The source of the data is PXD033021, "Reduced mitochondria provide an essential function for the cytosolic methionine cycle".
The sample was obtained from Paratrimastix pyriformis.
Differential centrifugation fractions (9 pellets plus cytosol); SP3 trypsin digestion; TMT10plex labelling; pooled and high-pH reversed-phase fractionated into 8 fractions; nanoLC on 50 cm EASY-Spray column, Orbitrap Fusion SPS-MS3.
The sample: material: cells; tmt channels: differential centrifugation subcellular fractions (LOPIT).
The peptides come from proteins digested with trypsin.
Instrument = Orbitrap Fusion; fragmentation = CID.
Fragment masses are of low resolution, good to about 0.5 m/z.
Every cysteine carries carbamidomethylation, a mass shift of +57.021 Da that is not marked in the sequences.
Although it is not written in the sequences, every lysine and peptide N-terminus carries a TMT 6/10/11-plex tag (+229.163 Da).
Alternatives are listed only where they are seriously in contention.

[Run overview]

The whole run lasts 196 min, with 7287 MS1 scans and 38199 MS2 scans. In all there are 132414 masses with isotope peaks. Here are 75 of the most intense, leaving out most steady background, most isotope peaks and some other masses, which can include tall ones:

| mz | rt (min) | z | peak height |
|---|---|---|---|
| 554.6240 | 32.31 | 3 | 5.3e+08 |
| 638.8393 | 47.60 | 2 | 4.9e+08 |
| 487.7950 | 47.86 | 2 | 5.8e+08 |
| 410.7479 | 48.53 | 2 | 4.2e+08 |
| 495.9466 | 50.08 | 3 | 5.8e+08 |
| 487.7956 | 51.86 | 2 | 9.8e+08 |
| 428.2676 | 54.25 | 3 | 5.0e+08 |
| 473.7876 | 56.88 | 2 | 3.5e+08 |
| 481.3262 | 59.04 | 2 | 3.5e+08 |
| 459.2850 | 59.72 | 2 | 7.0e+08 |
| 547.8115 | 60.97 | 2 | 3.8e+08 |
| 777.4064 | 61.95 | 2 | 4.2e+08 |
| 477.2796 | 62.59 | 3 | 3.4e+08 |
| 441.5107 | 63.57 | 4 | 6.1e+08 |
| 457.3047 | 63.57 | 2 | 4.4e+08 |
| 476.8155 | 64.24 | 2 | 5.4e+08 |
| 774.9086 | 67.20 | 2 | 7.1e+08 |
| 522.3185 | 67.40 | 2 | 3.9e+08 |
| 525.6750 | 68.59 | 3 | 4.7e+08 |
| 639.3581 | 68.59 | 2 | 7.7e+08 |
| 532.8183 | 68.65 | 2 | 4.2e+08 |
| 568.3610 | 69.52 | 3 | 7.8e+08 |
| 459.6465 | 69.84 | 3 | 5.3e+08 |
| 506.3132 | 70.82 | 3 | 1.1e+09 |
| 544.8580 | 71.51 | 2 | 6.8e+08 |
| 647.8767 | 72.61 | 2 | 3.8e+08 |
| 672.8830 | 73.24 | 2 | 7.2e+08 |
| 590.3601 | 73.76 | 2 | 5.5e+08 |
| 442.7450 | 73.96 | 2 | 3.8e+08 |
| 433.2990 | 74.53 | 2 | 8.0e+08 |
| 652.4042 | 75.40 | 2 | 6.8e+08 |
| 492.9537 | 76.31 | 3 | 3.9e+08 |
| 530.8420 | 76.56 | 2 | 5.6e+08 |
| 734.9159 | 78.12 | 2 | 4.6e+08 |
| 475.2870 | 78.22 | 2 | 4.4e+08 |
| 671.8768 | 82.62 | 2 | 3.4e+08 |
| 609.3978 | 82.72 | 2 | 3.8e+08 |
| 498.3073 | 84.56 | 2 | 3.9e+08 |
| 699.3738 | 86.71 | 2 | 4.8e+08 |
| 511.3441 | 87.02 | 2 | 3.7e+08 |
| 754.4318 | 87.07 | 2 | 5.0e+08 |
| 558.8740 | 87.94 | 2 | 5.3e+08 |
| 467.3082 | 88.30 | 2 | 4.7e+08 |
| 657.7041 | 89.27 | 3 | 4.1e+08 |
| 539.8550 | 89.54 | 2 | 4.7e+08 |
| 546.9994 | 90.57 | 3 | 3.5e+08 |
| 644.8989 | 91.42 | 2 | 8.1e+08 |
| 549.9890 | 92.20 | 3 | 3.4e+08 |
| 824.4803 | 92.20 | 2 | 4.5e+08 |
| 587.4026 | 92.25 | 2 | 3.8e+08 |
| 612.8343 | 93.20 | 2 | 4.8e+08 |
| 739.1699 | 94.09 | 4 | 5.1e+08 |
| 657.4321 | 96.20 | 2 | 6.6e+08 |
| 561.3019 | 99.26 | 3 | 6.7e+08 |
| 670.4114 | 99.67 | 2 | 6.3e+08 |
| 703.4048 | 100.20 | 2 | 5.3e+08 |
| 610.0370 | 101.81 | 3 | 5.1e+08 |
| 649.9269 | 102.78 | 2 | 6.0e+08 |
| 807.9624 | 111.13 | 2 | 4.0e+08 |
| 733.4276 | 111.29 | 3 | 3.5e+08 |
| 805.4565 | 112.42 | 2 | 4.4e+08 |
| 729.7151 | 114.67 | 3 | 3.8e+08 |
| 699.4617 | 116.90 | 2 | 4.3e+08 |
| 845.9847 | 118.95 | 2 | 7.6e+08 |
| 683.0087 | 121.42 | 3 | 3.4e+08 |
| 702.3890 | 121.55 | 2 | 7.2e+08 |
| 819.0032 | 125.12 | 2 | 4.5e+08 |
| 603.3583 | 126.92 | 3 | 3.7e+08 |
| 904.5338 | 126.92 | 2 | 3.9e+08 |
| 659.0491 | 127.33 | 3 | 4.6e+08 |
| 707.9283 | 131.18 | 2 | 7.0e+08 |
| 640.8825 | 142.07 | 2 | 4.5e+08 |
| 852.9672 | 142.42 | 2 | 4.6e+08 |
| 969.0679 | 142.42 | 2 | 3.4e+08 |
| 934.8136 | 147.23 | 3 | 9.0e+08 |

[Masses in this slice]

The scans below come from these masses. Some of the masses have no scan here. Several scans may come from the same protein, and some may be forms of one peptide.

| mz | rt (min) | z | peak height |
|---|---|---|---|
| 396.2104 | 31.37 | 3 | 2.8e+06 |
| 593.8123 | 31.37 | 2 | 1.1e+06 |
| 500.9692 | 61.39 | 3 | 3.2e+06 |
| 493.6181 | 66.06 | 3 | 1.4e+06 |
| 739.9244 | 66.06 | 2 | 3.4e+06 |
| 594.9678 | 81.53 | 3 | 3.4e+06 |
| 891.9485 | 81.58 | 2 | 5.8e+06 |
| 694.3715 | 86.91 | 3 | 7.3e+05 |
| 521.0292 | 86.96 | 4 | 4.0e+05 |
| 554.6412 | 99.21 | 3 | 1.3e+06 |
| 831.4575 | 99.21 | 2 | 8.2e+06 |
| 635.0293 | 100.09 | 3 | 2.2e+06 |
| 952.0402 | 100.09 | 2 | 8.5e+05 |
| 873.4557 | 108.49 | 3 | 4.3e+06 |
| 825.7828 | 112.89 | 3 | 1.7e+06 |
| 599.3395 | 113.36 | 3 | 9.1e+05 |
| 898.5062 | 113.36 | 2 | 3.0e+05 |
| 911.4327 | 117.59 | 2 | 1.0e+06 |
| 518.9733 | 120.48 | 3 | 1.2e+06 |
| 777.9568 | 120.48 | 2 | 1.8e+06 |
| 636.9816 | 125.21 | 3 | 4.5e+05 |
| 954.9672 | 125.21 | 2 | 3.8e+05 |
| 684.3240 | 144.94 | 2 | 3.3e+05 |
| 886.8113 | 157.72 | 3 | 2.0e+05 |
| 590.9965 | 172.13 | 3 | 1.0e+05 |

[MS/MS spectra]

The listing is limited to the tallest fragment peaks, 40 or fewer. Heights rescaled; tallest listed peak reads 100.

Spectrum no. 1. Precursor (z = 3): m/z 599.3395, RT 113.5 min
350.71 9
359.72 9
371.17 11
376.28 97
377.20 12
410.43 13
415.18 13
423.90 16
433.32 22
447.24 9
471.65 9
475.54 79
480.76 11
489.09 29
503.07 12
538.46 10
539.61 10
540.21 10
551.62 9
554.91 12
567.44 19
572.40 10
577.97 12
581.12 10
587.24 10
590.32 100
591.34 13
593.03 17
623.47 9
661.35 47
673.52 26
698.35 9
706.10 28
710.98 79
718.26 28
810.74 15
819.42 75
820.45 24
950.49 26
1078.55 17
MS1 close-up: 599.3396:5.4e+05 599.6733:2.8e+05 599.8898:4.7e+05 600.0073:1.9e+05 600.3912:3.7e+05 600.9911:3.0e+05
Putative IDs:
  SELFLMQQDVK: 99%
Protein: Chs5-Arf1p-binding protein BUD7/BCH1 (PAPYR_5687, A0ABQ8UGX9)
Ion assignments:
359.72  y4^2
376.28  y1
377.20  y1 M+1
410.43  b5^2
423.90  y5^2
475.54  b6^2 or y2
489.09  y6^2
540.21  b7^2
590.32  y3
591.34  y3 M+1
661.35  b9^2
710.98  b10^2
718.26  y4
819.42  b5
820.45  b5 M+1
950.49  b6
1078.55  b7

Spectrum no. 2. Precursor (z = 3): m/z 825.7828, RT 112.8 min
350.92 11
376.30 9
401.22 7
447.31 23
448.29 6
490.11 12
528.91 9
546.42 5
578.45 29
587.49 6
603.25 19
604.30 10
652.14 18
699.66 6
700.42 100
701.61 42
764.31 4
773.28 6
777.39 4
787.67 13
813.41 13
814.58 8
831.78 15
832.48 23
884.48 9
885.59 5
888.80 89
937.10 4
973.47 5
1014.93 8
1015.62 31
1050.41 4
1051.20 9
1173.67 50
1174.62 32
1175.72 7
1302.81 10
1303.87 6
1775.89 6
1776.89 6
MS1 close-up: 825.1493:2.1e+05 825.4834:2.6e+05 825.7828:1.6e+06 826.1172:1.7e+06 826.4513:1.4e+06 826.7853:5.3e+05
Putative IDs:
  CGPSGEGVTVPASYALPGVAK: 99%
Protein: Peptidase M8 (PAPYR_7161, A0ABQ8UJ98)
Ion assignments:
350.92  y5^2
376.30  y1
447.31  y2 or b2
546.42  y3
578.45  b10-18^2
587.49  b10^2
652.14  y11^2
700.42  y5
787.67  b14-18^2
813.41  y6
814.58  y6 M+1
831.78  b15^2
884.48  y7
885.59  y7 M+1
888.80  b16^2
937.10  b17^2
973.47  b8
1014.93  b19^2 or y19^2
1050.41  b20^2
1173.67  b10
1174.62  b10 M+1
1302.81  y11
1303.87  y11 M+1
1775.89  b16
1776.89  b16 M+1

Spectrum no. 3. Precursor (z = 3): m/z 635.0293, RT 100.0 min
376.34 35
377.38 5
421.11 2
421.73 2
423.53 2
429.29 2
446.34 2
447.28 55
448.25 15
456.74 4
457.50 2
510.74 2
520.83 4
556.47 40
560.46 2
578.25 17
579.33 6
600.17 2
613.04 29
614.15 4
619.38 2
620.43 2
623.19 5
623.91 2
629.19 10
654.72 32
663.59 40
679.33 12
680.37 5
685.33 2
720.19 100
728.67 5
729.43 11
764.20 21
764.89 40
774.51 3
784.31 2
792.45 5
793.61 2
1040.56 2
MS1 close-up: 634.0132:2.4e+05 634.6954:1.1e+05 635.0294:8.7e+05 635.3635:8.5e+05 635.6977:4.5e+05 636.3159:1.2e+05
Putative IDs:
  TPQEVGAQALTMAK: 99%
Protein: Pre-mRNA-splicing factor SYF1 (PAPYR_5977, A0ABQ8ULS6)
Ion assignments:
376.34  y1
377.38  y1 M+1
447.28  y2
448.25  y2 M+1
456.74  b7^2
520.83  b8^2
556.47  b9^2
560.46  y9^2
578.25  y3
579.33  y3 M+1
613.04  b10^2
629.19  precursor-18^3
663.59  b11^2
679.33  y4
680.37  y4 M+1
685.33  b4
720.19  b12-18^2
764.89  b13^2
774.51  y5-18
792.45  y5
793.61  y5 M+1
1040.56  b8

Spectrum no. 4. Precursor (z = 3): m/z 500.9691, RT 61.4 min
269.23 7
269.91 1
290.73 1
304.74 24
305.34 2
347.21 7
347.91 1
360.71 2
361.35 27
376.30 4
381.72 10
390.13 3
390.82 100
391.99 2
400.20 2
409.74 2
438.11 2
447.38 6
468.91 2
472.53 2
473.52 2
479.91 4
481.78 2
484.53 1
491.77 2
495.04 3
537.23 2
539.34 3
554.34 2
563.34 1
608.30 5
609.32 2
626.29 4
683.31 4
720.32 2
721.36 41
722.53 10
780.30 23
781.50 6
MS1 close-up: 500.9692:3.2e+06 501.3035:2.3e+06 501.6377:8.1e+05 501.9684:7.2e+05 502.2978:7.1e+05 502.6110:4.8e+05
Putative IDs:
  AVHALPGSYK: 99%
Protein: Pre-mRNA-splicing factor SYF1 (PAPYR_5977, A0ABQ8ULS6)
Ion assignments:
269.23  b3^2
304.74  b4^2
361.35  b5^2
376.30  y1
381.72  y5-18^2
390.82  y5^2
447.38  y6^2
481.78  b8^2
539.34  y2
626.29  y3
683.31  y4
721.36  b5
722.53  b5 M+1
780.30  y5
781.50  y5 M+1

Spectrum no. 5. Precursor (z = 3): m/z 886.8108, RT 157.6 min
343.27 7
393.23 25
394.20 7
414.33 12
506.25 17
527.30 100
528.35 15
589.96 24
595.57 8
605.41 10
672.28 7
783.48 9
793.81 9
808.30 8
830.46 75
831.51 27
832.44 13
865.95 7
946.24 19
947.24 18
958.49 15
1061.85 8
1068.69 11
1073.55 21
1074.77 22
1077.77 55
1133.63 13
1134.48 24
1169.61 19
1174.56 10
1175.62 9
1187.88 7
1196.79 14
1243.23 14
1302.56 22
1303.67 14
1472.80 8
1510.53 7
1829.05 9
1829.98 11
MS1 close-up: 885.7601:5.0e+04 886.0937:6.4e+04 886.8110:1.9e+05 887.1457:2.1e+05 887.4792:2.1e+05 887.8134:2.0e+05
Putative IDs:
  LAIPPDCTVFELDQPQVIAFR: 99%
Protein: SAM-dependent methyltransferase (PAPYR_7326, A0ABQ8UFV0)
Ion assignments:
343.27  b1
393.23  y3
394.20  y3 M+1
414.33  b2
506.25  y4
527.30  b3
528.35  b3 M+1
605.41  y5
672.28  b10^2
793.81  b12^2
830.46  y7
831.51  y7 M+1
958.49  y8
1073.55  y9
1133.63  b18^2
1169.61  y10-17 or b19^2
1472.80  b11
1829.05  b14
1829.98  b14 M+1

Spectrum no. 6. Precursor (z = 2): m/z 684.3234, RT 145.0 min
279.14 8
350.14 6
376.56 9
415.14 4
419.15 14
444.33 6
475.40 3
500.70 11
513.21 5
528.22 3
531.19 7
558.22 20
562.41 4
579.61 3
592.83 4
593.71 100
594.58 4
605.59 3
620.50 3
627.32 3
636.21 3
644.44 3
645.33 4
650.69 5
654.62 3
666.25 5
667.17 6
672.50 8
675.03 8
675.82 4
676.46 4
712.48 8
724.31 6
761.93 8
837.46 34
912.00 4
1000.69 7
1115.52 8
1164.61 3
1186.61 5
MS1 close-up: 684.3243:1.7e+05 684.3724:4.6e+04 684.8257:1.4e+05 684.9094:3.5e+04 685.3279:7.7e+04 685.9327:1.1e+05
Putative IDs:
  DFTMIYDAY: 99%
Protein: Pre-mRNA-splicing factor SYF1 (PAPYR_5977, A0ABQ8ULS6)
Ion assignments:
350.14  y3-18
513.21  y4-18
531.19  y4
644.44  y5
724.31  b4
837.46  b5
1115.52  b7
1186.61  b8

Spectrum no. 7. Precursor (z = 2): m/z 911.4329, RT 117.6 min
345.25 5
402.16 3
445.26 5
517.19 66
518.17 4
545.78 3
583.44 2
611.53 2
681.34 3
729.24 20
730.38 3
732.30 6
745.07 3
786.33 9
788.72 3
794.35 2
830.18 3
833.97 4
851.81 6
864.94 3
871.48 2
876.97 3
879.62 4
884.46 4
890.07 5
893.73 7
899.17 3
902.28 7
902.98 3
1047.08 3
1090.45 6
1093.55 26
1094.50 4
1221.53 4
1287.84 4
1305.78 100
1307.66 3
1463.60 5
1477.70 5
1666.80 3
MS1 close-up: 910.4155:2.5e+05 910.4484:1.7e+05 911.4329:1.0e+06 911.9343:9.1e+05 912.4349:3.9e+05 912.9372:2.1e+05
Putative IDs:
  DGDPDTMEMLELAR: 99%
Protein: SYO1-like TPR repeats domain-containing protein (PAPYR_6812, A0ABQ8UGY9)
Ion assignments:
345.25  b1
402.16  b2
517.19  b3
518.17  b3 M+1
583.44  y5-18
729.24  b5
730.38  b5 M+1
732.30  y6
830.18  b6
1090.45  b8
1093.55  y9
1094.50  y9 M+1
1221.53  b9
1305.78  y11
1463.60  b11
1477.70  y13

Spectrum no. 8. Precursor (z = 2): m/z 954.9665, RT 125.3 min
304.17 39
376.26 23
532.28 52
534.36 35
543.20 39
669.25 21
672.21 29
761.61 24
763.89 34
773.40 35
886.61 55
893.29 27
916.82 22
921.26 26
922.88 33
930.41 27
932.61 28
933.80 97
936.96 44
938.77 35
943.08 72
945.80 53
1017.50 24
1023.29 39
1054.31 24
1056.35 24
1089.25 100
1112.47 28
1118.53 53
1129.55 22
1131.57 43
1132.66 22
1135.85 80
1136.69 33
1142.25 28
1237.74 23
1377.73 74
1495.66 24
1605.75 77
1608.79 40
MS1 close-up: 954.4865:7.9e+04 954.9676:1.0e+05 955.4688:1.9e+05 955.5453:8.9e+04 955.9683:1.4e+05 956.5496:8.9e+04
Putative IDs:
  ALEETLMNMDIDER: 99%
Protein: Chs5-Arf1p-binding protein BUD7/BCH1 (PAPYR_5687, A0ABQ8UGX9)
Ion assignments:
304.17  y2
532.28  y4
543.20  b3
672.21  b4
773.40  b5
886.61  b6
945.80  precursor-18^2
1017.50  b7
1023.29  y8
1131.57  b8
1132.66  b8 M+1
1237.74  y10
1377.73  b10
1495.66  y12
1605.75  b12
1608.79  y13

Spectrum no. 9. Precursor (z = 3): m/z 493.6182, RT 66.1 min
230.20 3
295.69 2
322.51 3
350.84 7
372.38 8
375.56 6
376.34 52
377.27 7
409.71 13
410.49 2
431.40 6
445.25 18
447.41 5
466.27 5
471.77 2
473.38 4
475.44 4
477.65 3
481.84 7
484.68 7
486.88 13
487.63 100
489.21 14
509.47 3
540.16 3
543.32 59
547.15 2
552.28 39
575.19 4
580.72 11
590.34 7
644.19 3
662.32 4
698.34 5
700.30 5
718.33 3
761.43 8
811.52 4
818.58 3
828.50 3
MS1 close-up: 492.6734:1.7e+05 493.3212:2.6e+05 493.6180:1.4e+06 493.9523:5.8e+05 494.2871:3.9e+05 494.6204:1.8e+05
Putative IDs:
  NCASVGATLK: 99%
Protein: Peptidase M8 (PAPYR_7161, A0ABQ8UJ98)
Ion assignments:
376.34  y1
377.27  y1 M+1
409.71  b6^2 or y6^2
445.25  b7^2
486.88  b8-18^2
487.63  precursor-18^3
489.21  y2
543.32  b9-18^2
552.28  b9^2
575.19  b3
590.34  y3
662.32  b4
718.33  y5
761.43  b5
818.58  b6

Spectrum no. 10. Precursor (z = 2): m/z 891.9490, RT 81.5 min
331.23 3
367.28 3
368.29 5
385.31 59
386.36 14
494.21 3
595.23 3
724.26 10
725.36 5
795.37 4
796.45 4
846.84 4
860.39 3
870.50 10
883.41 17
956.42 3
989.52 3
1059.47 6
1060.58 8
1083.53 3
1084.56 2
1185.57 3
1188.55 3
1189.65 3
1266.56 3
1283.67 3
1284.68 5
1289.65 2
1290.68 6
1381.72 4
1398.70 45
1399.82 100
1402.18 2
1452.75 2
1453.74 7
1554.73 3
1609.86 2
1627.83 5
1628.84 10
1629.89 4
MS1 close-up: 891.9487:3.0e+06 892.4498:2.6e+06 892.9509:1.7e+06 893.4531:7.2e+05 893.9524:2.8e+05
Putative IDs:
  TYTEACQTVDPLR: 99%
Protein: Pre-mRNA-splicing factor SYF1 (PAPYR_5977, A0ABQ8ULS6)
Ion assignments:
331.23  b1
367.28  y3-18
368.29  y3-17
385.31  y3
386.36  y3 M+1
494.21  b2
595.23  b3
724.26  b4
725.36  b4 M+1
795.37  b5
1059.47  y9
1083.53  b7
1084.56  b7 M+1
1188.55  y10
1266.56  b9-17
1283.67  b9
1289.65  y11
1381.72  b10-17
1398.70  b10
1452.75  y12

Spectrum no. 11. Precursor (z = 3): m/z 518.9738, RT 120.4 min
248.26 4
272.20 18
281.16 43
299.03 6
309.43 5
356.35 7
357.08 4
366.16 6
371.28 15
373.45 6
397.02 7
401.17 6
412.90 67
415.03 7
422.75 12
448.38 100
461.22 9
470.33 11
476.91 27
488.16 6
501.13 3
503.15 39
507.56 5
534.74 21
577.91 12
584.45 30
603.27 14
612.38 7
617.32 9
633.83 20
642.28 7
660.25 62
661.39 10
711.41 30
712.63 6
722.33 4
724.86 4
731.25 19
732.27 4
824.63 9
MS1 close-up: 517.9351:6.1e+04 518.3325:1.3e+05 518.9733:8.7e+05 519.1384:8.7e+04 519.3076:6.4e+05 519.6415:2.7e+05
Putative IDs:
  LVLGVLAGDSEPR: 99%
Protein: SYO1-like TPR repeats domain-containing protein (PAPYR_6812, A0ABQ8UGY9)
Ion assignments:
272.20  y2
366.16  y7^2
401.17  y3
412.90  b6^2
422.75  y8^2
448.38  b7^2
470.33  y4-18
476.91  b8^2
488.16  y4
534.74  b9^2
577.91  b10^2
603.27  y5
612.38  b4
660.25  y6
661.39  y6 M+1
711.41  b5
731.25  y7
732.27  y7 M+1
824.63  b6

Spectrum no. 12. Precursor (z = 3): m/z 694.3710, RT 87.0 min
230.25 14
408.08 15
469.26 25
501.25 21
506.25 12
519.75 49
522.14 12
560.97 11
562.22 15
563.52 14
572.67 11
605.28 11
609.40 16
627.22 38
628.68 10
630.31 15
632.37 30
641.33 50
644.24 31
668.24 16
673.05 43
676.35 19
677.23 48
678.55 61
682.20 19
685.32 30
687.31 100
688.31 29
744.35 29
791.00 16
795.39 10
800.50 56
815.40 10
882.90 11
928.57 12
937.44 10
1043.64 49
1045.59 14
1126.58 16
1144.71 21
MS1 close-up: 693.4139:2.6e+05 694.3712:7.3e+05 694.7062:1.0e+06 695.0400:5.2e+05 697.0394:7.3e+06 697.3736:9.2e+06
Putative IDs:
  HTAEFIDTHLGEALAAR: 99%
Protein: Chs5-Arf1p-binding protein BUD7/BCH1 (PAPYR_5687, A0ABQ8UGX9)
Ion assignments:
408.08  b5^2
469.26  y9^2
501.25  y5
519.75  y10^2
572.67  b8^2 or y16^3
630.31  y6
632.37  b9-18^2
641.33  b9^2
668.24  b4
687.31  y7
688.31  y7 M+1
791.00  b12^2
800.50  y8
815.40  b5
882.90  b14^2
928.57  b6
937.44  y9
1043.64  b7
1126.58  b8-18
1144.71  b8

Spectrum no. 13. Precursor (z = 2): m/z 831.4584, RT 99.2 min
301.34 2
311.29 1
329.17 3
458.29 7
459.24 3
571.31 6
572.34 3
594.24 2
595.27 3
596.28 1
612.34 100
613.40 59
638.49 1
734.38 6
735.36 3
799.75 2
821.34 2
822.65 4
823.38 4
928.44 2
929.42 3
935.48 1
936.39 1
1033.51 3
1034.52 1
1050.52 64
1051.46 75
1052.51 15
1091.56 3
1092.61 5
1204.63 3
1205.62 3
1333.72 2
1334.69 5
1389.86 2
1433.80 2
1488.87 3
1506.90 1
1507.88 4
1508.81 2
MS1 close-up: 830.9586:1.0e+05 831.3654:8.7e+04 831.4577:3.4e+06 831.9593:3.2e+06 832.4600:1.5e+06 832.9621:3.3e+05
Putative IDs:
  VELYSNDPAGIVR: 99%
Protein: Pre-mRNA-splicing factor SYF1 (PAPYR_5977, A0ABQ8ULS6)
Ion assignments:
329.17  b1
458.29  b2
571.31  b3
572.34  b3 M+1
595.27  y6-17
596.28  y6-17 M+1
612.34  y6
734.38  b4
735.36  b4 M+1
822.65  precursor-18^2
823.38  y8-18
935.48  b6
1033.51  b7-17
1034.52  b7-17 M+1
1050.52  b7
1091.56  y10
1204.63  y11

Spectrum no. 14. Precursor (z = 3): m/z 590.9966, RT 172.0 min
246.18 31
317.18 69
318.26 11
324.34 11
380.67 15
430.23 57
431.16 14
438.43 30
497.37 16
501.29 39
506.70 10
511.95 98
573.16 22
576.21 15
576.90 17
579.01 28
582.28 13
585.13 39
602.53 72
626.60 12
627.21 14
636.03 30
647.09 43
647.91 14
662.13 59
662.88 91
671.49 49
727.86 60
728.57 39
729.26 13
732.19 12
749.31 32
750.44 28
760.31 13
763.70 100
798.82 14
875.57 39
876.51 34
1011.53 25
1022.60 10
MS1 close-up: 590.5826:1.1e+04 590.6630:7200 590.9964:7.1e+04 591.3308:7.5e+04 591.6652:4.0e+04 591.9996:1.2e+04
Putative IDs:
  FAQAIDFFTALAAR: 99%
Protein: Chs5-Arf1p-binding protein BUD7/BCH1 (PAPYR_5687, A0ABQ8UGX9)
Ion assignments:
246.18  y2
317.18  y3
324.34  b4^2
380.67  b5^2
430.23  y4
431.16  y4 M+1
438.43  b6^2
497.37  y9-18^2
501.29  y5
506.70  y9^2
511.95  b7^2
576.21  b3 or b8-18^2
602.53  y6
636.03  b9^2
671.49  b10^2
727.86  b11^2
749.31  y7
760.31  b5
763.70  b12^2
798.82  b13^2
875.57  b6
1011.53  y9
1022.60  b7

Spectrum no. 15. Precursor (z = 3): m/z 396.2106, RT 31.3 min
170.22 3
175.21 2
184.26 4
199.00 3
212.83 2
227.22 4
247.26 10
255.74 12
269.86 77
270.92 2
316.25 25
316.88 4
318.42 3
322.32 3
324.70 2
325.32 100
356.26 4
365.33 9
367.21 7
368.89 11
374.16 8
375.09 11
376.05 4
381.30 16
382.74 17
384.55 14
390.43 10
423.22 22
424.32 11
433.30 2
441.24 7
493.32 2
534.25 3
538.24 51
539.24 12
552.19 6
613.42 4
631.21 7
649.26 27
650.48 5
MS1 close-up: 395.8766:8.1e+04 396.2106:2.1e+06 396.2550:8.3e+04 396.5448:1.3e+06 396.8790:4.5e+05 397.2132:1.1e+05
Putative IDs:
  HGNPETFR: 99%
Protein: Pre-mRNA-splicing factor SYF1 (PAPYR_5977, A0ABQ8ULS6)
Ion assignments:
184.26  b1^2
269.86  b3^2
316.25  y5-18^2
325.32  y5^2
367.21  b1
390.43  precursor-18^3
423.22  y3
534.25  y4-18
538.24  b3
539.24  b3 M+1
552.19  y4
649.26  y5

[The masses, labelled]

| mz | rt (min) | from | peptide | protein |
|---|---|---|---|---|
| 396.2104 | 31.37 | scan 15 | HGNPETFR | Pre-mRNA-splicing factor SYF1 (A0ABQ8ULS6) |
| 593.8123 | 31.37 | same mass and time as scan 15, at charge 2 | HGNPETFR | Pre-mRNA-splicing factor SYF1 (A0ABQ8ULS6) |
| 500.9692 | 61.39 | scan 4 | AVHALPGSYK | Pre-mRNA-splicing factor SYF1 (A0ABQ8ULS6) |
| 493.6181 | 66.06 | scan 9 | NCASVGATLK | Peptidase M8 (A0ABQ8UJ98) |
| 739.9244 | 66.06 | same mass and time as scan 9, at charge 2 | NCASVGATLK | Peptidase M8 (A0ABQ8UJ98) |
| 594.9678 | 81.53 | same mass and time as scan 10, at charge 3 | TYTEACQTVDPLR | Pre-mRNA-splicing factor SYF1 (A0ABQ8ULS6) |
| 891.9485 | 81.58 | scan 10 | TYTEACQTVDPLR | Pre-mRNA-splicing factor SYF1 (A0ABQ8ULS6) |
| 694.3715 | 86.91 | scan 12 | HTAEFIDTHLGEALAAR | Chs5-Arf1p-binding protein BUD7/BCH1 (A0ABQ8UGX9) |
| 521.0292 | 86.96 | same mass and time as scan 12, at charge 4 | HTAEFIDTHLGEALAAR | Chs5-Arf1p-binding protein BUD7/BCH1 (A0ABQ8UGX9) |
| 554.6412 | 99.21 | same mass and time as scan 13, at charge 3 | VELYSNDPAGIVR | Pre-mRNA-splicing factor SYF1 (A0ABQ8ULS6) |
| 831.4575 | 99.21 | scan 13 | VELYSNDPAGIVR | Pre-mRNA-splicing factor SYF1 (A0ABQ8ULS6) |
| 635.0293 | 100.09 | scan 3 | TPQEVGAQALTMAK | Pre-mRNA-splicing factor SYF1 (A0ABQ8ULS6) |
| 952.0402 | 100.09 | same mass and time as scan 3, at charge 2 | TPQEVGAQALTMAK | Pre-mRNA-splicing factor SYF1 (A0ABQ8ULS6) |
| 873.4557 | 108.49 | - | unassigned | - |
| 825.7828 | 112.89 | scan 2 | CGPSGEGVTVPASYALPGVAK | Peptidase M8 (A0ABQ8UJ98) |
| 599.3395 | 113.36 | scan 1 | SELFLMQQDVK | Chs5-Arf1p-binding protein BUD7/BCH1 (A0ABQ8UGX9) |
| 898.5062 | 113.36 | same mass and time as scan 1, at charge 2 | SELFLMQQDVK | Chs5-Arf1p-binding protein BUD7/BCH1 (A0ABQ8UGX9) |
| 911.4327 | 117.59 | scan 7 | DGDPDTMEMLELAR | SYO1-like TPR repeats domain-containing protein (A0ABQ8UGY9) |
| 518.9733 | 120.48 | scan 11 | LVLGVLAGDSEPR | SYO1-like TPR repeats domain-containing protein (A0ABQ8UGY9) |
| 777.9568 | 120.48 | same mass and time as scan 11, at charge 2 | LVLGVLAGDSEPR | SYO1-like TPR repeats domain-containing protein (A0ABQ8UGY9) |
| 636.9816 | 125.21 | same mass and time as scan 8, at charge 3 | ALEETLMNMDIDER | Chs5-Arf1p-binding protein BUD7/BCH1 (A0ABQ8UGX9) |
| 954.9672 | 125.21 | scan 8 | ALEETLMNMDIDER | Chs5-Arf1p-binding protein BUD7/BCH1 (A0ABQ8UGX9) |
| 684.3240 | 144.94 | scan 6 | DFTMIYDAY | Pre-mRNA-splicing factor SYF1 (A0ABQ8ULS6) |
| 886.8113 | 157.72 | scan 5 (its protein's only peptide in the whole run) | LAIPPDCTVFELDQPQVIAFR | SAM-dependent methyltransferase (A0ABQ8UFV0) (rests on one peptide) |
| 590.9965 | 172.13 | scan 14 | FAQAIDFFTALAAR | Chs5-Arf1p-binding protein BUD7/BCH1 (A0ABQ8UGX9) |

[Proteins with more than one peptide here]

- Scans 1, 8, 12 and 14: 4 peptides of Chs5-Arf1p-binding protein BUD7/BCH1 (PAPYR_5687, A0ABQ8UGX9). These scans cover residues 10-26, 510-523, 700-713 and 815-825 of its 1363 residues.
- Scans 2 and 9: 2 peptides of Peptidase M8 (PAPYR_7161, A0ABQ8UJ98). These scans cover residues 83-92 and 162-182 of its 1233 residues.
- Scans 3, 4, 6, 10, 13 and 15: 6 peptides of Pre-mRNA-splicing factor SYF1 (PAPYR_5977, A0ABQ8ULS6). These scans cover residues 43-52, 275-283, 333-358, 687-694 and 728-741 of its 905 residues.
- Scans 7 and 11: 2 peptides of SYO1-like TPR repeats domain-containing protein (PAPYR_6812, A0ABQ8UGY9). These scans cover residues 70-82 and 149-162 of its 181 residues.